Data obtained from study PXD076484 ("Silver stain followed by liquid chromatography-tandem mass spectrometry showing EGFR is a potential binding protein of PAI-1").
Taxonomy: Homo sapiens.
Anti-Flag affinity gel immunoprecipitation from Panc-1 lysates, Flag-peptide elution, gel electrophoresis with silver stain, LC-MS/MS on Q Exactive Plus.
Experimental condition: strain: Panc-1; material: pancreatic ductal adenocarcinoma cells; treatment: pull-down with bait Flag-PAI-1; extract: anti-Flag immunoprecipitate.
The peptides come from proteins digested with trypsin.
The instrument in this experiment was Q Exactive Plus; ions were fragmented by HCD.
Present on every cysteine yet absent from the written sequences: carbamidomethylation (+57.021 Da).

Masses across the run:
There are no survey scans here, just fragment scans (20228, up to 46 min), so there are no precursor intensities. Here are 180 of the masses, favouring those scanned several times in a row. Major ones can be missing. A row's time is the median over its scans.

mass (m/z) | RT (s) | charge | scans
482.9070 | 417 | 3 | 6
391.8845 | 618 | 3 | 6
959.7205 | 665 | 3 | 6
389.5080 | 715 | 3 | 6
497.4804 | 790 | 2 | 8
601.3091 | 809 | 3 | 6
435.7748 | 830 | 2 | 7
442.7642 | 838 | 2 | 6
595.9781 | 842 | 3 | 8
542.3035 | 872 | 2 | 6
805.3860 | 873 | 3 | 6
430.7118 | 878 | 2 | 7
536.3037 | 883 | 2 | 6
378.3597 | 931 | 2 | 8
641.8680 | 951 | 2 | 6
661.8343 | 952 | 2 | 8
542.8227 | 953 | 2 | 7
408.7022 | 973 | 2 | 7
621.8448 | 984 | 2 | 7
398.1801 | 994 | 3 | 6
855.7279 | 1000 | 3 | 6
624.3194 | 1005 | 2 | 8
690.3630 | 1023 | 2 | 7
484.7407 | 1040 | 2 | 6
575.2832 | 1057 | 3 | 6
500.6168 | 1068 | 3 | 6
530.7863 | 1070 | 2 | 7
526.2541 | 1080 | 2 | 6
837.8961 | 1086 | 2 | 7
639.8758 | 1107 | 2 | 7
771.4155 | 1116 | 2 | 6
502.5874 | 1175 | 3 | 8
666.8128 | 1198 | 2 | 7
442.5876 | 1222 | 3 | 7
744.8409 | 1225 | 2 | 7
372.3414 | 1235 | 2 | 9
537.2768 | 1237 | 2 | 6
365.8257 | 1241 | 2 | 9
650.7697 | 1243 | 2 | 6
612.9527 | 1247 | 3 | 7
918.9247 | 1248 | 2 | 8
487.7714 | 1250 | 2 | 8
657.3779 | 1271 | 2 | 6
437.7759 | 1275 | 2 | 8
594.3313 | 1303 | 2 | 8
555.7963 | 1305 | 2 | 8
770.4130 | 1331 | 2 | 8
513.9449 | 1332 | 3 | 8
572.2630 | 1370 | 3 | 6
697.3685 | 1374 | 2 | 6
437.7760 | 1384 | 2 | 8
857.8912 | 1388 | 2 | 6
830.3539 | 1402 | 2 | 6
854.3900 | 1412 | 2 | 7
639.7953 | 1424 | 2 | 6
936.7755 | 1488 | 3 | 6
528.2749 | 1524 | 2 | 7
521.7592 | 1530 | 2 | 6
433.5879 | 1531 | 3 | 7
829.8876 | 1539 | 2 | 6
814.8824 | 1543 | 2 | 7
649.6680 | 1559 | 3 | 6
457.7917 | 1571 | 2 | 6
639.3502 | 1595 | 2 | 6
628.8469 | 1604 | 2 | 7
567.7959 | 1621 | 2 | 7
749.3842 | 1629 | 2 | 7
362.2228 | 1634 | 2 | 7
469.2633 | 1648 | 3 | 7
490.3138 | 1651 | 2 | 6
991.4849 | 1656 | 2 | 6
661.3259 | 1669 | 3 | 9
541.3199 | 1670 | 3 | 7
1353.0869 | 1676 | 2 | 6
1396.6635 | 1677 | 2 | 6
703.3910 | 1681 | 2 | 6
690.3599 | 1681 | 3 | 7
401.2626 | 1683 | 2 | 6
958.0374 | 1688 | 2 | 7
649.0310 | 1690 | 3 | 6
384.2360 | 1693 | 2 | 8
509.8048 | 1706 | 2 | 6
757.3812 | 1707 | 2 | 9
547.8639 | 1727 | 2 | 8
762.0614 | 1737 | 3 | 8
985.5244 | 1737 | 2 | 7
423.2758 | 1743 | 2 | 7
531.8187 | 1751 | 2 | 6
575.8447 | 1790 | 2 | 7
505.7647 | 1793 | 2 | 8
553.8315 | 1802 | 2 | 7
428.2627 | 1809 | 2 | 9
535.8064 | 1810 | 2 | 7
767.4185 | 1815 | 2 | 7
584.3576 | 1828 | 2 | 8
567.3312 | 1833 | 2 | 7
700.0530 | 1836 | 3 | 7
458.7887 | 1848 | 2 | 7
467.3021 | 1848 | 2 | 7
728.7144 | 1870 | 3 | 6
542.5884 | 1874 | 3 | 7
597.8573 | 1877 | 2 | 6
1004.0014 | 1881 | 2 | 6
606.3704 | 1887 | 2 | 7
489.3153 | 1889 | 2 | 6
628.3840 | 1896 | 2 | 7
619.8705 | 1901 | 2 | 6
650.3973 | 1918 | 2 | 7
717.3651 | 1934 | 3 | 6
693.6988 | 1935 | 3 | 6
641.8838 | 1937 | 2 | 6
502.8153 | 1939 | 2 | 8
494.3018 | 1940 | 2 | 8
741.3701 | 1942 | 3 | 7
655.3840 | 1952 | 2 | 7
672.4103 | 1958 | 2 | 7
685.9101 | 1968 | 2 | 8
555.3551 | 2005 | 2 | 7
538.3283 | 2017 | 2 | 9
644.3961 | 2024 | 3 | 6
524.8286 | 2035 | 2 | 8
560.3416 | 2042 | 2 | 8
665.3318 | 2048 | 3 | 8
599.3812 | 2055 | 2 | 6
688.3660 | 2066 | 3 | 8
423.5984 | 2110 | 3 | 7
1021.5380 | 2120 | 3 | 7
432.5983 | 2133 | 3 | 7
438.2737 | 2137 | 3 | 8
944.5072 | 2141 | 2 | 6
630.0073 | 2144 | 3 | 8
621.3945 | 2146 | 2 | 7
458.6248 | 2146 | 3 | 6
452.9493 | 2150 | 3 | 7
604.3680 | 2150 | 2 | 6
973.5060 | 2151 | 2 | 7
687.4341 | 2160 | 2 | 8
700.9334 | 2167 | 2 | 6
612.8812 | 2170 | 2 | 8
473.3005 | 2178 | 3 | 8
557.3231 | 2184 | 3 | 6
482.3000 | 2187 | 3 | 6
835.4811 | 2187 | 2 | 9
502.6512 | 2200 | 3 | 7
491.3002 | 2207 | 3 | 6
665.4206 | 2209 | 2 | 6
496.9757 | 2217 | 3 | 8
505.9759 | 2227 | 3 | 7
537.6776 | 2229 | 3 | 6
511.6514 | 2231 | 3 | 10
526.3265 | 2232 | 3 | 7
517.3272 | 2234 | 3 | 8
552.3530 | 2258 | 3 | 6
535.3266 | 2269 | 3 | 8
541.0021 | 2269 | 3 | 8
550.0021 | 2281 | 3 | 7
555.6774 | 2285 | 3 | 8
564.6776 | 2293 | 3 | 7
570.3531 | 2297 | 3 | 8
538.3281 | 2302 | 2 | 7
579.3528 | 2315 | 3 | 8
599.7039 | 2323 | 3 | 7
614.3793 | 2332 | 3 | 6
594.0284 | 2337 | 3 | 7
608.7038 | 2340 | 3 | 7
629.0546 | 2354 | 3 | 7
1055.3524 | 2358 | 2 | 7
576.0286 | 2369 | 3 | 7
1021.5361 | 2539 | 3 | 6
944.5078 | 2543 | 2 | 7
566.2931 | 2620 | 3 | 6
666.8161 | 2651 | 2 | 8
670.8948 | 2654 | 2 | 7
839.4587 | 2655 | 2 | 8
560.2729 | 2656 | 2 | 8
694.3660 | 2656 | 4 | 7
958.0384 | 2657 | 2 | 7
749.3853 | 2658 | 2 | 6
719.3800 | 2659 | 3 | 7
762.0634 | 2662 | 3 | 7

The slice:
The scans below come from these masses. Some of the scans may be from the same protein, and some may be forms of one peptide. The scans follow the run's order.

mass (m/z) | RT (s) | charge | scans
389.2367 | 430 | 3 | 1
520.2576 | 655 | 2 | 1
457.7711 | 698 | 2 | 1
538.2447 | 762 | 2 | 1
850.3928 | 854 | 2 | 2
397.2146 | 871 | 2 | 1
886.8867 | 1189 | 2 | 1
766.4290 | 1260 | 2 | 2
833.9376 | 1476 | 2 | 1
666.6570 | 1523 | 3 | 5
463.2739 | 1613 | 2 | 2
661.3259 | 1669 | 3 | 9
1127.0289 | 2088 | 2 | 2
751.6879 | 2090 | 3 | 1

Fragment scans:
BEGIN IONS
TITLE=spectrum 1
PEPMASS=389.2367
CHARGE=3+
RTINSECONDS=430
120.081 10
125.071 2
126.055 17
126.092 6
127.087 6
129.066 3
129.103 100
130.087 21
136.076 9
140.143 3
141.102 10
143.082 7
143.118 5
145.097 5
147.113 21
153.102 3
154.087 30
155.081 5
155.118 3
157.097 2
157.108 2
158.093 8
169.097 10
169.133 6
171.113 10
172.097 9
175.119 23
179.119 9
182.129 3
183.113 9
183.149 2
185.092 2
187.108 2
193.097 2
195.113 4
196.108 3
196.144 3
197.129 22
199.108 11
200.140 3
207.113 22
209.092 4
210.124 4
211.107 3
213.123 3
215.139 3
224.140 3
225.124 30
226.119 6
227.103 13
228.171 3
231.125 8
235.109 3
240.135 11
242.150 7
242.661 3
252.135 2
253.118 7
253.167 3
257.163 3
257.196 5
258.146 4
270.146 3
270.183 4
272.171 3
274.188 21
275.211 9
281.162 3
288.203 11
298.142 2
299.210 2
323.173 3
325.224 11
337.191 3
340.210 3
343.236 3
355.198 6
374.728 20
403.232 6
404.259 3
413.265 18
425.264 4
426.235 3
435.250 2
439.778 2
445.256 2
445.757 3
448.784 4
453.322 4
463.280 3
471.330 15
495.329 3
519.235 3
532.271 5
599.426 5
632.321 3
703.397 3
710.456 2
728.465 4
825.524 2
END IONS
Assigned peaks: y1+ = 147.113; y2+ = 275.211; y4+ = 471.330; y5+ = 599.426; y6+ = 728.465; y7+ = 825.524; y7++ = 413.265; y8++ = 448.784; b2+ = 270.146; y1-H2O+ = 129.103; y1-NH3+ = 130.087; y2-H2O+ = 257.196; y4-H2O+ = 453.322; y6-H2O+ = 710.456; y7-H2O++ = 404.259; y8-H2O++ = 439.778; b2-H2O+ = 252.135; b2-NH3+ = 253.118; b3-H2O+ = 323.173; a1+ = 143.082; a2+ = 242.150
Assignment: [Acetyl]-QVAPEKPVKK
Reliability: 70%
Could also be: none of these (confidence 30%)
Source protein: Activated RNA polymerase II transcriptional coactivator p15 (SUB1, P53999), if the peptide is right

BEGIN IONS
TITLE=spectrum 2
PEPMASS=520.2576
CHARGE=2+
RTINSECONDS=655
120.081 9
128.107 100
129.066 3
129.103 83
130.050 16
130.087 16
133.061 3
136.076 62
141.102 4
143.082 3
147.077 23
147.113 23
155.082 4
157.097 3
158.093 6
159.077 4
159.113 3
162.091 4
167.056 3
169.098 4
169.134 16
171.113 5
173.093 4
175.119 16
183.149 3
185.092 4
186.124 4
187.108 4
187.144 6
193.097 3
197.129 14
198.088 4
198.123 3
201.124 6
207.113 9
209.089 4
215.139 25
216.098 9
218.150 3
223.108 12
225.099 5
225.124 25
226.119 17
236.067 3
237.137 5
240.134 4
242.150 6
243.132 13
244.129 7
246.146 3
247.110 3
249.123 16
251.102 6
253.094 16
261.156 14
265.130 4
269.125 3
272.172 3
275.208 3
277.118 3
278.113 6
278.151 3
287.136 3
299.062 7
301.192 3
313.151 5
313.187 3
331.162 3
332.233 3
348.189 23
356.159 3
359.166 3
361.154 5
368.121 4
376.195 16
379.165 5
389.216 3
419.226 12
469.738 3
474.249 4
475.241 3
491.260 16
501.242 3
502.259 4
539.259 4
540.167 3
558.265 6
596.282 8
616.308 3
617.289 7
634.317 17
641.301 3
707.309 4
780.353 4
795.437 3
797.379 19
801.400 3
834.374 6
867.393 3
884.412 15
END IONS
Assigned peaks: y1+ = 147.113; y2+ = 261.156; y3+ = 348.189; y4+ = 419.226; y6+ = 634.317; y7+ = 797.379; y8+ = 884.412; b2+ = 243.132; y1-H2O+ = 129.103; y1-NH3+ = 130.087; y2-NH3+ = 244.129; y3-NH3+ = 331.162; y5-H2O+ = 502.259; y6-H2O+ = 616.308; y6-NH3+ = 617.289; y7-NH3+ = 780.353; y8-NH3+ = 867.393; b2-H2O+ = 225.124; a1+ = 128.107; a2+ = 215.139; internal-TA-H2O = 155.082; internal-AS = 159.077; internal-TA = 173.093; internal-NT-H2O = 198.088; internal-NT = 216.098; internal-SY-CO = 223.108; internal-SY = 251.102; internal-NTA-H2O = 269.125; internal-YN = 278.113; internal-NTA = 287.136; internal-YNT-H2O = 361.154; internal-YNT = 379.165; immonium Y = 136.076
Assignment: [Acetyl]-LSYNTASNK
Reliability: 90%
Source protein: Large ribosomal subunit protein eL34 (RPL34, P49207)

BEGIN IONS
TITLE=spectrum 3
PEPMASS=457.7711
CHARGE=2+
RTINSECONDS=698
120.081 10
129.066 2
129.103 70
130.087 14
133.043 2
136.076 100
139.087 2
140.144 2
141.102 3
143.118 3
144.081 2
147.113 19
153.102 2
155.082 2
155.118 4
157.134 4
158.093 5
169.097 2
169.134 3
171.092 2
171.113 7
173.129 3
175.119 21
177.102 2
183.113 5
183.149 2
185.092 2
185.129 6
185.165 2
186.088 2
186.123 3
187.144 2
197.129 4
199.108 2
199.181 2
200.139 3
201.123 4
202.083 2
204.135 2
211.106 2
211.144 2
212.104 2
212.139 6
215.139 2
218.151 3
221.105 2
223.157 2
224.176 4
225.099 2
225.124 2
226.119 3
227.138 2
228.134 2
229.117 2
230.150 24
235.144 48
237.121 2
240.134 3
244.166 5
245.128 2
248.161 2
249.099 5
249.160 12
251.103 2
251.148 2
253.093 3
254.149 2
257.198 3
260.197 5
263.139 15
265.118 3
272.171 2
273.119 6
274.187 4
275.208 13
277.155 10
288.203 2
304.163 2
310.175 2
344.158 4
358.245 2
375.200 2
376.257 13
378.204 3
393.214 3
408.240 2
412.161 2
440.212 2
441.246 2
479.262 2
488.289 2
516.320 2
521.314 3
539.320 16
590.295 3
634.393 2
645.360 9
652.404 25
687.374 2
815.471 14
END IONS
Assigned peaks: y1+ = 147.113; y2+ = 275.208; y3+ = 376.257; y4+ = 539.320; y5+ = 652.404; y6+ = 815.471; y6++ = 408.240; b2+ = 263.139; y1-H2O+ = 129.103; y1-NH3+ = 130.087; y2-H2O+ = 257.198; y3-H2O+ = 358.245; y4-H2O+ = 521.314; y5-H2O+ = 634.393; b2-H2O+ = 245.128; a2+ = 235.144; internal-TK-H2O = 212.139; internal-TK = 230.150; internal-YL-CO = 249.160; internal-YT = 265.118; internal-YL = 277.155; internal-LYT = 378.204; internal-YTK = 393.214; immonium Y = 136.076
Assignment: VYLYTKK
Reliability: 99%
Source protein: Large ribosomal subunit protein eL34 (RPL34, P49207)

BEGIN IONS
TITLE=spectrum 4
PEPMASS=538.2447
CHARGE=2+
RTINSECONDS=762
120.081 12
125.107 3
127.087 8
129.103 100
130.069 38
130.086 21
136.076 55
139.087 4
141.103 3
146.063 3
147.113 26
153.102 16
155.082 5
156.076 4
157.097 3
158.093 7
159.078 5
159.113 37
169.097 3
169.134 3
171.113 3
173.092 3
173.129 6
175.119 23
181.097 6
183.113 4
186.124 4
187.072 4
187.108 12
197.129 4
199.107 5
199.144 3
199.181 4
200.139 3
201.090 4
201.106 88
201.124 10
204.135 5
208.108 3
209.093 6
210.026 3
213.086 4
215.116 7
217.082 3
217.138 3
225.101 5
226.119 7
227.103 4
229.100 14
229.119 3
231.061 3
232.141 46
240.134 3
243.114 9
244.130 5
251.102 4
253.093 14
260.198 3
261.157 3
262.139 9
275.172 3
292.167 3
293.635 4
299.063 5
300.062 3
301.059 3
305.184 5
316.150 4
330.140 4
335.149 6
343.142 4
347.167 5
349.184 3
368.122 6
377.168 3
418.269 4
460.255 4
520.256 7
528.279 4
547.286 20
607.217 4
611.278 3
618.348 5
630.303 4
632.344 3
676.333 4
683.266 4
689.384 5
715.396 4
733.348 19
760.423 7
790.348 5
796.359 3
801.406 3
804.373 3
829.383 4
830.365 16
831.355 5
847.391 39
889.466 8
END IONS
Assigned peaks: y1+ = 175.119; y2+ = 232.141; y3+ = 347.167; y4+ = 460.255; y5+ = 547.286; y6+ = 676.333; y7+ = 733.348; y8+ = 847.391; b2+ = 229.100; b3+ = 343.142; y1-NH3+ = 158.093; y2-NH3+ = 215.116; y3-NH3+ = 330.140; y8-H2O+ = 829.383; y8-NH3+ = 830.365; a2+ = 201.106; internal-SLD = 316.150
Assignment: [Delta:H(2)C(2)]-AMNGESLDGR
Reliability: 85%
Could also be: none of these (confidence 15%)
Source protein: RNA-binding protein 3 (RBM3, P98179)

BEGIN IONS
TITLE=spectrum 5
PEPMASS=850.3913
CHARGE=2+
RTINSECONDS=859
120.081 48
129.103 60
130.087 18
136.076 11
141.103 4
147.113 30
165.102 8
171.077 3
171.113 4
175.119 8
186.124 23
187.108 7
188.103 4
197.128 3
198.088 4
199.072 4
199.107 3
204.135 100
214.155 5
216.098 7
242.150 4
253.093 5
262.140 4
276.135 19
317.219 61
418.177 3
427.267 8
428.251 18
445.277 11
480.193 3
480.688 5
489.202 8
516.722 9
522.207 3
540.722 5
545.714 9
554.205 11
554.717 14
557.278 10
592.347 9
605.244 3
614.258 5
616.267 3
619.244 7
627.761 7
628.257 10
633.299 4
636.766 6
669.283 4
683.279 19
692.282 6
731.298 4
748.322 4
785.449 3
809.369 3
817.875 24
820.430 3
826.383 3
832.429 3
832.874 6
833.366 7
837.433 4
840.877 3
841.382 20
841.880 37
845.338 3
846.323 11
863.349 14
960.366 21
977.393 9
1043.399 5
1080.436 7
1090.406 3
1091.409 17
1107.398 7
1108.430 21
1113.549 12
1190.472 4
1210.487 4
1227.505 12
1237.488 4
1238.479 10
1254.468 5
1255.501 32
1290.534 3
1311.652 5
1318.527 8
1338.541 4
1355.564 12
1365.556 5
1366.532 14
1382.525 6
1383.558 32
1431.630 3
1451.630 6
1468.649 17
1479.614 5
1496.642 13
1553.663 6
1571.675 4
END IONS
Assigned peaks: y1+ = 147.113; y2+ = 204.135; y3+ = 317.219; y4+ = 445.277; y5+ = 592.347; y7+ = 837.433; b2+ = 216.098; b6+ = 633.299; b7+ = 748.322; b8+ = 863.349; b9+ = 977.393; b9++ = 489.202; b10+ = 1108.430; b10++ = 554.717; b11+ = 1255.501; b11++ = 628.257; b12+ = 1383.558; b12++ = 692.282; b13+ = 1496.642; b14+ = 1553.663; y1-H2O+ = 129.103; y1-NH3+ = 130.087; y2-H2O+ = 186.124; y2-NH3+ = 187.108; y4-H2O+ = 427.267; y4-NH3+ = 428.251; b2-H2O+ = 198.088; b2-NH3+ = 199.072; b6-NH3+ = 616.267; b7-NH3+ = 731.298; b8-H2O+ = 845.338; b8-NH3+ = 846.323; b9-NH3+ = 960.366; b9-H2O++ = 480.193; b9-NH3++ = 480.688; b10-NH3+ = 1091.409; b10-H2O++ = 545.714; b11-H2O+ = 1237.488; b11-NH3+ = 1238.479; b11-H2O++ = 619.244; b12-H2O+ = 1365.556; b12-NH3+ = 1366.532; b12-H2O++ = 683.279; b13-NH3+ = 1479.614; a2+ = 188.103; a10+ = 1080.436; a11+ = 1227.505; a12+ = 1355.564; a13+ = 1468.649; precursor-H2O++ = 841.382; precursor-NH3++ = 841.880; internal-IG = 171.113; internal-QI-CO = 214.155; internal-QI = 242.150; internal-FQ = 276.135; immonium F = 120.081
Assignment: QSSSSRDDNMFQIGK
Reliability: 99%
Source protein: Activated RNA polymerase II transcriptional coactivator p15 (SUB1, P53999)

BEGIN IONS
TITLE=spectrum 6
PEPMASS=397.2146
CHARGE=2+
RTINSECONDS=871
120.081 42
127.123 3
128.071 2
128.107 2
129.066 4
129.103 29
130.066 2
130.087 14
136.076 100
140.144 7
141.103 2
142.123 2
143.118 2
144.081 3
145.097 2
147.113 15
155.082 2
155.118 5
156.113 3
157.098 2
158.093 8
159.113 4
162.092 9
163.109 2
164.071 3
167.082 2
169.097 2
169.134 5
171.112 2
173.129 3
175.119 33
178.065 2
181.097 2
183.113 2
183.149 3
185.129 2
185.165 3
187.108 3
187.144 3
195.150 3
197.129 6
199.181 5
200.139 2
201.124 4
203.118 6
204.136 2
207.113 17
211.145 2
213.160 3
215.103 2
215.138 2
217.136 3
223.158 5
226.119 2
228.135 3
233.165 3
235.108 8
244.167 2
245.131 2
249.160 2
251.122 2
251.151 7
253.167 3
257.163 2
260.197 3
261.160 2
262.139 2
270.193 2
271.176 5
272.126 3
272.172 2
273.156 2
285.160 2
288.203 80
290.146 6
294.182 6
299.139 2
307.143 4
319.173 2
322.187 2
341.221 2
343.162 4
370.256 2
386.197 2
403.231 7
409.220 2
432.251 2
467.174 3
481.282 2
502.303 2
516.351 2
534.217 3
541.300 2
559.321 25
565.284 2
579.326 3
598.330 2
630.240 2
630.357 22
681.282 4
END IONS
Assigned peaks: y1+ = 175.119; y2+ = 290.146; y3+ = 403.231; y4+ = 502.303; y5+ = 559.321; b2+ = 235.108; y1-NH3+ = 158.093; a2+ = 207.113; immonium Y = 136.076
Assignment: AYGVLDR
Reliability: 80%
Could also be: none of these (confidence 20%)
Source protein: Proteasome subunit beta type-11 (PSMB11, A5LHX3), if the peptide is right

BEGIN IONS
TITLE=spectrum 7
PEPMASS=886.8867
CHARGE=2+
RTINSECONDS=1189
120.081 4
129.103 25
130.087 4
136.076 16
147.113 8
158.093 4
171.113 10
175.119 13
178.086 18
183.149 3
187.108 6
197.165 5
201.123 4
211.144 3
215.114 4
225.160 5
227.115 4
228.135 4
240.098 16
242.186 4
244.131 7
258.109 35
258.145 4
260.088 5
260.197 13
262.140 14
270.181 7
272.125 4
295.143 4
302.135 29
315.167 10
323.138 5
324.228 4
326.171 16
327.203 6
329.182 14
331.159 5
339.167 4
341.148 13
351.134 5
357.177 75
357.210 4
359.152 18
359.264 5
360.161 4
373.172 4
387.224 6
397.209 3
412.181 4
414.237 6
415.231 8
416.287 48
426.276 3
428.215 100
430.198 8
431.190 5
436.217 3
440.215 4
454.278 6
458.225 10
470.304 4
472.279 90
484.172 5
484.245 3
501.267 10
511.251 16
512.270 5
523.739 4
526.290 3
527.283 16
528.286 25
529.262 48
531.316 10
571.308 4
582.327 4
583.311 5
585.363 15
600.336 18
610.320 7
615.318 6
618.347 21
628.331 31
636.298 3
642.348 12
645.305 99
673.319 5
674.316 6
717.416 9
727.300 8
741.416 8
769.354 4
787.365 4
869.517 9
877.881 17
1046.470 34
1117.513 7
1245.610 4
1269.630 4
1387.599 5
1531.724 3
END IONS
Assigned peaks: nothing assigned
Assignment: no confident match

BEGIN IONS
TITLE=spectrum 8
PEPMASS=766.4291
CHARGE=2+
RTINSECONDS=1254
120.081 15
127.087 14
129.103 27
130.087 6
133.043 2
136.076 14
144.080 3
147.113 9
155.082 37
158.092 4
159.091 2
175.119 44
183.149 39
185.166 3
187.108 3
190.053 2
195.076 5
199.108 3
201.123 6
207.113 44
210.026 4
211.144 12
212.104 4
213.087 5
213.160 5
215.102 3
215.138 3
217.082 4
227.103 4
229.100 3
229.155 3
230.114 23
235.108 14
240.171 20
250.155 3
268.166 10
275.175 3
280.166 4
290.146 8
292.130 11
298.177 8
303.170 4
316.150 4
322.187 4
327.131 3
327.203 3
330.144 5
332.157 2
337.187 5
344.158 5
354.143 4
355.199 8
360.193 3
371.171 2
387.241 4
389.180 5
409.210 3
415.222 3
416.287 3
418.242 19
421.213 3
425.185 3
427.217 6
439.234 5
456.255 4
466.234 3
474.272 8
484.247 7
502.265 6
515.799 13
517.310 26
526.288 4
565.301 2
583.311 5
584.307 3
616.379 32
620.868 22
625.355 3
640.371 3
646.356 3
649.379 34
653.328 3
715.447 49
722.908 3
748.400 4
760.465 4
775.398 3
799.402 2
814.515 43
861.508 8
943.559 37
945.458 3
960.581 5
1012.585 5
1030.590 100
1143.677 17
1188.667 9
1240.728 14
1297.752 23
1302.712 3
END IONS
Assigned peaks: y1+ = 175.119; y2+ = 290.146; y3+ = 418.242; y4+ = 517.310; y5+ = 616.379; y6+ = 715.447; y7+ = 814.515; y8+ = 943.559; y9+ = 1030.590; y9++ = 515.799; y10+ = 1143.677; y11+ = 1240.728; y11++ = 620.868; y12+ = 1297.752; y12++ = 649.379; y13++ = 722.908; b2+ = 235.108; b3+ = 292.130; b4+ = 389.180; b5+ = 502.265; y1-NH3+ = 158.092; y9-H2O+ = 1012.585; y12-H2O++ = 640.371; b4-H2O+ = 371.171; b8-H2O+ = 799.402; a2+ = 207.113; a5+ = 474.272; internal-GP-CO = 127.087; internal-GP = 155.082; internal-PI-CO = 183.149; internal-IS = 201.123; internal-PI = 211.144; internal-SE = 217.082; internal-GPI = 268.166; internal-PIS-H2O = 280.166; internal-PIS = 298.177; internal-SEV = 316.150; internal-GPIS = 355.199; internal-SEVV = 415.222; internal-PISE = 427.217; internal-PISEV = 526.288; internal-PISEVV = 625.355; immonium F = 120.081
Assignment: SFGPISEVVVVKDR
Reliability: 99%
Source protein: RNA-binding protein 3 (RBM3, P98179)

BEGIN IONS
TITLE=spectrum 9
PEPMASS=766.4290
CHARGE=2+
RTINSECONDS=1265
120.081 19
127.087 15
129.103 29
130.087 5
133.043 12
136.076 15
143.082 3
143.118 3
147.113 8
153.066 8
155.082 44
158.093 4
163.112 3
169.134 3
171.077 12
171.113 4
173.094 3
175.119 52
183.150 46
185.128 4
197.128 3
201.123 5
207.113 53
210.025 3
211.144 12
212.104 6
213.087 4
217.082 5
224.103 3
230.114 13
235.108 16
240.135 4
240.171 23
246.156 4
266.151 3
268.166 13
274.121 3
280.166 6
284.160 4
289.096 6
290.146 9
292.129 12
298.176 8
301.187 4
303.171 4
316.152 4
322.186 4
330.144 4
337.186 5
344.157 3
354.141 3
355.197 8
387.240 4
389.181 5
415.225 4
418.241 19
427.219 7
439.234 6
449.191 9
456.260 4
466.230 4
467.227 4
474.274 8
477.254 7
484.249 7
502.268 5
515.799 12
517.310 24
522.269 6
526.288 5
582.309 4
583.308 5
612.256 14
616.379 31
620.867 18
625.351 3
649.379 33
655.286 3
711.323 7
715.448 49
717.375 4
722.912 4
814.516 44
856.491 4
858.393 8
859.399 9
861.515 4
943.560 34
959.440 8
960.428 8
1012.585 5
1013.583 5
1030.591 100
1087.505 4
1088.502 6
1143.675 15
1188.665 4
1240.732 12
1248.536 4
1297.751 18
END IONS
Same precursor as scan 8 and at about the same time. Shared peaks include scan 8's y9+, y9++, y10+, y11+, y11++, y12+, y12++ and y13++.
Assigned peaks: y1+ = 175.119; y2+ = 290.146; y3+ = 418.241; y4+ = 517.310; y5+ = 616.379; y6+ = 715.448; y7+ = 814.516; y8+ = 943.560; y9+ = 1030.591; y9++ = 515.799; y10+ = 1143.675; y11+ = 1240.732; y11++ = 620.867; y12+ = 1297.751; y12++ = 649.379; y13++ = 722.912; b2+ = 235.108; b3+ = 292.129; b4+ = 389.181; b5+ = 502.268; y1-NH3+ = 158.093; y9-H2O+ = 1012.585; b3-H2O+ = 274.121; a2+ = 207.113; a5+ = 474.274; internal-GP-CO = 127.087; internal-GP = 155.082; internal-PI-CO = 183.150; internal-IS = 201.123; internal-PI = 211.144; internal-SE = 217.082; internal-GPI = 268.166; internal-PIS-H2O = 280.166; internal-PIS = 298.176; internal-SEV = 316.152; internal-GPIS = 355.197; internal-PISE = 427.219; internal-PISEV = 526.288; immonium F = 120.081; y9-H2O+ iso1 = 1013.583
Assignment: SFGPISEVVVVKDR
Reliability: 99%
Source protein: RNA-binding protein 3 (RBM3, P98179)

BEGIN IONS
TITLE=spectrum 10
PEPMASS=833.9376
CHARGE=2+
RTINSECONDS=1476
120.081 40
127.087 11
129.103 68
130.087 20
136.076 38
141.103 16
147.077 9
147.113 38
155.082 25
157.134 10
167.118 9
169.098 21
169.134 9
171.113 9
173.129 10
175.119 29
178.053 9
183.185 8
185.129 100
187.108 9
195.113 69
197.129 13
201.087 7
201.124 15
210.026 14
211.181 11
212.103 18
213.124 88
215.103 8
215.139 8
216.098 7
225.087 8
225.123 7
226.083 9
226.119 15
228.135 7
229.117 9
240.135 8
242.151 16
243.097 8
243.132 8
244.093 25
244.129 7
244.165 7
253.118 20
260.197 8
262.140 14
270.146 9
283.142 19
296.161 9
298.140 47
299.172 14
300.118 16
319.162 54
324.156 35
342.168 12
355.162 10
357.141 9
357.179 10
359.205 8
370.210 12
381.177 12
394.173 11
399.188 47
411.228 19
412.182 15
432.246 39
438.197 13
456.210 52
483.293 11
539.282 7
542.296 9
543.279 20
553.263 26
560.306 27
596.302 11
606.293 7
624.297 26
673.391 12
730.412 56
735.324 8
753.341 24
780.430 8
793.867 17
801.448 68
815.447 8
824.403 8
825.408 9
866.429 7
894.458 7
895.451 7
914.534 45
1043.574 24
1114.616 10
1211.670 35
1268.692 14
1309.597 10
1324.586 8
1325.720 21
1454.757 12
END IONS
Assigned peaks: y1+ = 147.113; y2+ = 262.140; y3+ = 319.162; y4+ = 432.246; y5+ = 560.306; y6+ = 673.391; y7+ = 730.412; y8+ = 801.448; y9+ = 914.534; y10+ = 1043.574; y11+ = 1114.616; y12+ = 1211.670; y13+ = 1268.692; y14+ = 1325.720; y15+ = 1454.757; b2+ = 213.124; b3+ = 342.168; b4+ = 399.188; b5+ = 456.210; b6+ = 553.263; b7+ = 624.297; b8+ = 753.341; b9+ = 866.429; y1-H2O+ = 129.103; y1-NH3+ = 130.087; y2-H2O+ = 244.129; y5-H2O+ = 542.296; y5-NH3+ = 543.279; b2-H2O+ = 195.113; b3-H2O+ = 324.156; b4-H2O+ = 381.177; b5-H2O+ = 438.197; b7-H2O+ = 606.293; a2+ = 185.129; a7+ = 596.302; internal-GP-CO = 127.087; internal-PA-CO = 141.103; internal-GP = 155.082; internal-PA = 169.098; internal-GL = 171.113; internal-AE = 201.087; internal-GGP = 212.103; internal-EI-CO = 215.139; internal-EI-H2O = 225.123; internal-EGG-H2O = 226.083; internal-GPA = 226.119; internal-LQ = 242.151; internal-EI = 243.132; internal-EGG = 244.093; internal-GGPA = 283.142; internal-PAE = 298.140; internal-GLQ = 299.172; internal-GPAE = 355.162; internal-AGLQ = 370.210; internal-PAEI = 411.228; internal-PAEIAG = 539.282
Assignment: [Delta:H(2)C(2)]-VSEGGPAEIAGLQIGDK
Reliability: 75%
Could also be: none of these (confidence 25%)
Source protein: Tax1-binding protein 3 (TAX1BP3, O14907), if the peptide is right

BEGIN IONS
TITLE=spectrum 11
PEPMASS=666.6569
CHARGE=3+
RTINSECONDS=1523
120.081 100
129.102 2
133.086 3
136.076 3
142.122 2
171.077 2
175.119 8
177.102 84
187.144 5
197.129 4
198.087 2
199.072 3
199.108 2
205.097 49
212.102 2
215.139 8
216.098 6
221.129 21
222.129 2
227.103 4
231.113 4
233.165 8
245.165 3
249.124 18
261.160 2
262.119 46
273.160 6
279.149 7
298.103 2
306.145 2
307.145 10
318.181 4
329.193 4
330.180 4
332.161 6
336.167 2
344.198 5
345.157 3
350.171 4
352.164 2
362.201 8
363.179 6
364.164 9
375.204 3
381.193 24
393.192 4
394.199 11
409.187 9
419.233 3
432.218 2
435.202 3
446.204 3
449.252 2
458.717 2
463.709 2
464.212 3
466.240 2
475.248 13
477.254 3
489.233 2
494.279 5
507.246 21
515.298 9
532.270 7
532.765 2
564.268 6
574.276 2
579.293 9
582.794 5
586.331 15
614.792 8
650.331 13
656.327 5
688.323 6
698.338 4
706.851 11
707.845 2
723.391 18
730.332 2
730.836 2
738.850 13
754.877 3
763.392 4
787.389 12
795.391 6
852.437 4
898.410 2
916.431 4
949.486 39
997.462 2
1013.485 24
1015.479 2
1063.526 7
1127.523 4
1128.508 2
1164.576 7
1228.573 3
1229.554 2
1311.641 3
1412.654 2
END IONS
Assigned peaks: y1+ = 175.119; y3+ = 393.192; y5+ = 579.293; y6+ = 650.331; y7+ = 787.389; y7++ = 394.199; y8+ = 916.431; y8++ = 458.717; y9+ = 1013.485; y9++ = 507.246; y10+ = 1127.523; y10++ = 564.268; y11+ = 1228.573; y11++ = 614.792; y12++ = 688.323; y13++ = 738.850; y14++ = 795.391; b2+ = 205.097; b3+ = 262.119; b4+ = 409.187; y3-CH4SO+ = 329.193; y5-CH4SO+ = 515.298; y6-CH4SO+ = 586.331; y7-CH4SO+ = 723.391; y7-CH4SO++ = 362.201; y8-CH4SO+ = 852.437; y9-CH4SO+ = 949.486; y9-CH4SO++ = 475.248; y10-CH4SO+ = 1063.526; y10-CH4SO++ = 532.270; y11-CH4SO+ = 1164.576; y11-CH4SO++ = 582.794; y12-CH4SO+ = 1311.641; y12-CH4SO++ = 656.327; y13-CH4SO++ = 706.851; y13-NH3++ = 730.332; y14-CH4SO++ = 763.392; a2+ = 177.102; a4+ = 381.193; internal-IT-CO = 187.144; internal-IT-H2O = 197.129; internal-TN-H2O = 198.087; internal-PE-CO = 199.108; internal-NP = 212.102; internal-IT = 215.139; internal-TN = 216.098; internal-TF-CO = 221.129; internal-PE = 227.103; internal-TF-H2O = 231.113; internal-FI-CO = 233.165; internal-TF = 249.124; internal-FI = 261.160; internal-GFI = 318.181; internal-TFT-H2O = 332.161; internal-TFT = 350.171; internal-FGF = 352.164; internal-PEH = 364.164; internal-GFIT = 419.233; internal-PEHA = 435.202; internal-TFTN = 464.212; immonium F = 120.081; y13-NH3++ iso1 = 730.836
Assignment: GFGFITFTNPEHASVAM[Oxidation]R
Reliability: 99%
Source protein: RNA-binding protein 3 (RBM3, P98179)

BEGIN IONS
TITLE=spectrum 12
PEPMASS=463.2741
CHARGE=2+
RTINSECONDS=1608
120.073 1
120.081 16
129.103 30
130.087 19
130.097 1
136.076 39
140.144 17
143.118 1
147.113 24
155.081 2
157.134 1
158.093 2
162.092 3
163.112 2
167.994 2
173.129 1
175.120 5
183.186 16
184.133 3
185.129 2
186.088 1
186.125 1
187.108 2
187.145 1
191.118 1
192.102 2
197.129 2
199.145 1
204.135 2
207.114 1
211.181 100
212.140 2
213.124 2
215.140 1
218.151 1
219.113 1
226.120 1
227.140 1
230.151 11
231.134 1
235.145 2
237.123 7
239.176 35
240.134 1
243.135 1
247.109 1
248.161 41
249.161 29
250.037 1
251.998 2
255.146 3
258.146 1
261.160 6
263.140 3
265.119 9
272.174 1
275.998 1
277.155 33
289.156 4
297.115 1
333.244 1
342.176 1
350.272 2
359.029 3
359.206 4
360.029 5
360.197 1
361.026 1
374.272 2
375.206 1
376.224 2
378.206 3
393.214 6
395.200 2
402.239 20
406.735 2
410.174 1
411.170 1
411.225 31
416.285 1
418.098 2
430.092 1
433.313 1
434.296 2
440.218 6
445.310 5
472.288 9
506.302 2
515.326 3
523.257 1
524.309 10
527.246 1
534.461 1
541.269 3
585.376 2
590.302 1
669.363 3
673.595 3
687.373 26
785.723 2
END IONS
Assigned peaks: y1+ = 147.113; y2+ = 248.161; y3+ = 411.225; y4+ = 524.309; y5+ = 687.373; b2+ = 239.176; b3+ = 402.239; b4+ = 515.326; y1-H2O+ = 129.103; y1-NH3+ = 130.087; y2-H2O+ = 230.151; y2-NH3+ = 231.134; y3-H2O+ = 393.214; y4-H2O+ = 506.302; y5-H2O+ = 669.363; a2+ = 211.181; internal-VY-CO = 235.145; internal-YT-CO = 237.123; internal-YT-H2O = 247.109; internal-YL-CO = 249.161; internal-VY = 263.140; internal-YT = 265.119; internal-YL = 277.155; internal-VYL = 376.224; internal-LYT = 378.206; internal-YLY = 440.218; internal-YLYT = 541.269; immonium Y = 136.076
Assignment: [Delta:H(2)C(2)]-IVYLYTK
Reliability: 90%
Source protein: Large ribosomal subunit protein eL34 (RPL34, P49207)

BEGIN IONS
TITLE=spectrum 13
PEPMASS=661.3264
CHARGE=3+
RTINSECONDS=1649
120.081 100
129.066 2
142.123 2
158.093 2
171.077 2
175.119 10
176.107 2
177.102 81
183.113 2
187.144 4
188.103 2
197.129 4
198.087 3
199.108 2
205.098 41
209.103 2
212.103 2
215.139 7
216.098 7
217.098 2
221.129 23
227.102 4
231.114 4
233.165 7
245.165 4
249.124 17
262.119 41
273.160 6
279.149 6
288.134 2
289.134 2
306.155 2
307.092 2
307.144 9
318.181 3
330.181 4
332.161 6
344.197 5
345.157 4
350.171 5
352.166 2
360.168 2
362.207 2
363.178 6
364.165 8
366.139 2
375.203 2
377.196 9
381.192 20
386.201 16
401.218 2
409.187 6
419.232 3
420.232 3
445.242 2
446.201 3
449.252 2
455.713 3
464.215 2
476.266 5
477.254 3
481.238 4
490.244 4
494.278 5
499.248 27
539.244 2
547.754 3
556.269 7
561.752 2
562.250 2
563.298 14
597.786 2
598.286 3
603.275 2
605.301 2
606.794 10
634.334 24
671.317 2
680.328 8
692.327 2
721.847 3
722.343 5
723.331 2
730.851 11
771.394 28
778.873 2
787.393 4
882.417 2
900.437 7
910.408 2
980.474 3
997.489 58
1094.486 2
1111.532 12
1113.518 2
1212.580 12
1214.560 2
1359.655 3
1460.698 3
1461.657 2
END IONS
Compared with scan 11, the neutral mass is about 15.99 Da lighter. Recurring here: scan 11's b2+, b3+, b4+ and y1+. Moved by the same mass, divided by the ion's charge: scan 11's y3+ to 377.196, y5+ to 563.298, y6+ to 634.334, y7+ to 771.394, y7++ to 386.201.
Assigned peaks: y1+ = 175.119; y3+ = 377.196; y4+ = 476.266; y5+ = 563.298; y6+ = 634.334; y7+ = 771.394; y7++ = 386.201; y8+ = 900.437; y9+ = 997.489; y9++ = 499.248; y10+ = 1111.532; y10++ = 556.269; y11+ = 1212.580; y11++ = 606.794; y12+ = 1359.655; y12++ = 680.328; y13+ = 1460.698; y13++ = 730.851; y14++ = 787.393; b2+ = 205.098; b3+ = 262.119; b4+ = 409.187; y1-NH3+ = 158.093; y2-NH3+ = 289.134; y3-NH3+ = 360.168; y9-H2O++ = 490.244; y10-NH3++ = 547.754; y11-H2O++ = 597.786; y11-NH3++ = 598.286; y12-H2O++ = 671.317; y13-H2O++ = 721.847; y13-NH3++ = 722.343; a2+ = 177.102; a4+ = 381.192; internal-IT-CO = 187.144; internal-TN-CO = 188.103; internal-IT-H2O = 197.129; internal-TN-H2O = 198.087; internal-PE-CO = 199.108; internal-HA = 209.103; internal-NP = 212.103; internal-IT = 215.139; internal-TN = 216.098; internal-TF-CO = 221.129; internal-PE = 227.102; internal-TF-H2O = 231.114; internal-TF = 249.124; internal-GFI = 318.181; internal-TFT-H2O = 332.161; internal-FIT-H2O = 344.197; internal-TFT = 350.171; internal-FGF = 352.166; internal-FIT = 362.207; internal-PEH = 364.165; internal-GFIT = 419.232; internal-TFTN = 464.215; immonium F = 120.081
Assignment: GFGFITFTNPEHASVAMR
Reliability: 99%
Source protein: RNA-binding protein 3 (RBM3, P98179)

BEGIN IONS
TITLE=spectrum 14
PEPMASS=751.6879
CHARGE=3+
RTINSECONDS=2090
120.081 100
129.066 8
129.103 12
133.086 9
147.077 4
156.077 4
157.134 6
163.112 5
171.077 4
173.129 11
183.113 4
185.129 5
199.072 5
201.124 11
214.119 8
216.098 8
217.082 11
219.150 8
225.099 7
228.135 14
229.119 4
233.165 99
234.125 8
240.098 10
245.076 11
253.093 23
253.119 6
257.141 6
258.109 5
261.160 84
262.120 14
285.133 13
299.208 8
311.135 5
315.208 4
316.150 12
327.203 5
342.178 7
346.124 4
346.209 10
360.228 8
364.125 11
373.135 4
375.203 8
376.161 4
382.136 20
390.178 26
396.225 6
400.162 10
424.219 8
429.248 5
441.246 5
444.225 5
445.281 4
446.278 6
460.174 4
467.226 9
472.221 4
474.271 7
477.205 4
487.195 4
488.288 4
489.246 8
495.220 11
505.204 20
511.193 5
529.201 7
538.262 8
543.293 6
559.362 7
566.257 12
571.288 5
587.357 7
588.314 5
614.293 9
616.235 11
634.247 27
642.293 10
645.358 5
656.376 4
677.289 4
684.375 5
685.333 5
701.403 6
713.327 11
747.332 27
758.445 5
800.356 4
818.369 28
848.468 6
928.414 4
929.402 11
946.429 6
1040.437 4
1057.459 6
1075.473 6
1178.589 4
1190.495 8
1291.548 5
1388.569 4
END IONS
Assigned peaks: y2+ = 253.119; y3+ = 390.178; y4+ = 505.204; y5+ = 634.247; y6+ = 747.332; y7+ = 818.369; y8+ = 946.429; y9+ = 1075.473; y10+ = 1190.495; y11+ = 1291.548; b2+ = 261.160; b3+ = 360.228; b5+ = 474.271; b6+ = 587.357; b7+ = 701.403; b8+ = 848.468; b11+ = 1178.589; y4-H2O+ = 487.195; y5-H2O+ = 616.235; y7-H2O+ = 800.356; y8-H2O+ = 928.414; y8-NH3+ = 929.402; y9-H2O+ = 1057.459; y12-NH3+ = 1388.569; b7-NH3+ = 684.375; a2+ = 233.165; a5+ = 446.278; a6+ = 559.362; internal-AL-CO = 157.134; internal-AL = 185.129; internal-TD-H2O = 199.072; internal-VGG = 214.119; internal-NT = 216.098; internal-TD = 217.082; internal-DH-CO = 225.099; internal-LN = 228.135; internal-NF-CO = 234.125; internal-EQ-H2O = 240.098; internal-DE = 245.076; internal-DH = 253.093; internal-HF-CO = 257.141; internal-EQ = 258.109; internal-NF = 262.120; internal-HF = 285.133; internal-VGGL = 327.203; internal-GGLN = 342.178; internal-TDE = 346.124; internal-EDH-H2O = 364.125; internal-DEQ = 373.135; internal-LNF = 375.203; internal-NFN = 376.161; internal-EDH = 382.136; internal-DHF = 400.162; internal-LNFN = 489.246; internal-LEDH = 495.220; internal-EDHF = 529.201; immonium F = 120.081
Assignment: LFVGGLNFNTDEQALEDHFS
Reliability: 99%
Source protein: RNA-binding protein 3 (RBM3, P98179)

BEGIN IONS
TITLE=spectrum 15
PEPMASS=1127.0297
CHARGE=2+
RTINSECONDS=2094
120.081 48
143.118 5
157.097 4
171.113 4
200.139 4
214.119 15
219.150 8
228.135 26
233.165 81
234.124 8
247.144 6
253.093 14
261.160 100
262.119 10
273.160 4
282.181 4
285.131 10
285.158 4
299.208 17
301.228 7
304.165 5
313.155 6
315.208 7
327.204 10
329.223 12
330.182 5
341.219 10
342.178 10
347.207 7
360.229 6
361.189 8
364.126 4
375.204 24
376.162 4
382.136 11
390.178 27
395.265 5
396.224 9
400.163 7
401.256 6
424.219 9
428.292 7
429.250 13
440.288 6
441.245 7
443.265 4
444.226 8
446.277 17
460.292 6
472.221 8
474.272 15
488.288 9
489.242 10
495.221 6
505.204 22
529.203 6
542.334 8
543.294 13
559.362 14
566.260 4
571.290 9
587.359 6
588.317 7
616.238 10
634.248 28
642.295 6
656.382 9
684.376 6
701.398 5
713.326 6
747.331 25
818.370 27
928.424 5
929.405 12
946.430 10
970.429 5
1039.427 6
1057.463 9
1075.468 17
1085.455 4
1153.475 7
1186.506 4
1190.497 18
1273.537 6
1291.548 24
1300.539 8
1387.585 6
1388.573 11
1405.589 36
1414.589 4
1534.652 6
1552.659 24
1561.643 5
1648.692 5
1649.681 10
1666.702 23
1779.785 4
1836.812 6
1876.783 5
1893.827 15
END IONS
The same neutral mass as scan 14, at another charge and at about the same time. Recurring here: that scan's y4+, y5+, y6+, y7+, y8+, y9+, y10+ and y11+.
Assigned peaks: y3+ = 390.178; y4+ = 505.204; y5+ = 634.248; y6+ = 747.331; y7+ = 818.370; y8+ = 946.430; y9+ = 1075.468; y10+ = 1190.497; y11+ = 1291.548; y12+ = 1405.589; y13+ = 1552.659; y14+ = 1666.702; y15+ = 1779.785; y16+ = 1836.812; y17+ = 1893.827; b2+ = 261.160; b3+ = 360.229; b5+ = 474.272; b6+ = 587.359; b7+ = 701.398; y5-H2O+ = 616.238; y8-H2O+ = 928.424; y8-NH3+ = 929.405; y9-H2O+ = 1057.463; y11-H2O+ = 1273.537; y12-H2O+ = 1387.585; y12-NH3+ = 1388.573; y13-H2O+ = 1534.652; y14-H2O+ = 1648.692; y14-NH3+ = 1649.681; b7-NH3+ = 684.376; a2+ = 233.165; a5+ = 446.277; a6+ = 559.362; internal-GL-CO = 143.118; internal-VG = 157.097; internal-GL = 171.113; internal-LN-CO = 200.139; internal-VGG = 214.119; internal-FV-CO = 219.150; internal-LN = 228.135; internal-NF-CO = 234.124; internal-FV = 247.144; internal-DH = 253.093; internal-NF = 262.119; internal-GLN = 285.158; internal-FVG = 304.165; internal-VGGL = 327.204; internal-GGLN = 342.178; internal-FVGG = 361.189; internal-EDH-H2O = 364.126; internal-LNF = 375.204; internal-NFN = 376.162; internal-EDH = 382.136; internal-DHF = 400.163; internal-LEDH = 495.221; internal-EDHF = 529.203; immonium F = 120.081
Assignment: LFVGGLNFNTDEQALEDHFS
Reliability: 99%
Source protein: RNA-binding protein 3 (RBM3, P98179)

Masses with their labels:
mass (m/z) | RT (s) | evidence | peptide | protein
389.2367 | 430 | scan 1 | [Acetyl]-QVAPEKPVKK (uncertain) | SUB1, if the peptide is right
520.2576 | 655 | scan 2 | [Acetyl]-LSYNTASNK | RPL34
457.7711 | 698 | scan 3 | VYLYTKK | RPL34
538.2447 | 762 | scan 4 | [Delta:H(2)C(2)]-AMNGESLDGR | RBM3
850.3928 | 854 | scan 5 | QSSSSRDDNMFQIGK | SUB1
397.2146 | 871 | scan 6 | AYGVLDR (uncertain) | PSMB11, if the peptide is right
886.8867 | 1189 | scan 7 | unassigned | -
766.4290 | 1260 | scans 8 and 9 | SFGPISEVVVVKDR | RBM3
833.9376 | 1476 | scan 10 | [Delta:H(2)C(2)]-VSEGGPAEIAGLQIGDK (uncertain) | TAX1BP3, if the peptide is right
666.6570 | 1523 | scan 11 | GFGFITFTNPEHASVAM[Oxidation]R | RBM3
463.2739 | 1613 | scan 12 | [Delta:H(2)C(2)]-IVYLYTK | RPL34
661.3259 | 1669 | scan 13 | GFGFITFTNPEHASVAMR | RBM3
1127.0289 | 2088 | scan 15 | LFVGGLNFNTDEQALEDHFS | RBM3
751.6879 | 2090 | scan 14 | LFVGGLNFNTDEQALEDHFS | RBM3

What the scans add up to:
- Scans 2, 3 and 12: 3 peptides of Large ribosomal subunit protein eL34 (RPL34, P49207). These scans cover residues 11-19 and 30-37 of its 117 residues.
- Scans 4, 8, 9, 11, 13, 14 and 15: 4 peptides of RNA-binding protein 3 (RBM3, P98179). These scans cover residues 8-41 and 48-75 of its 157 residues.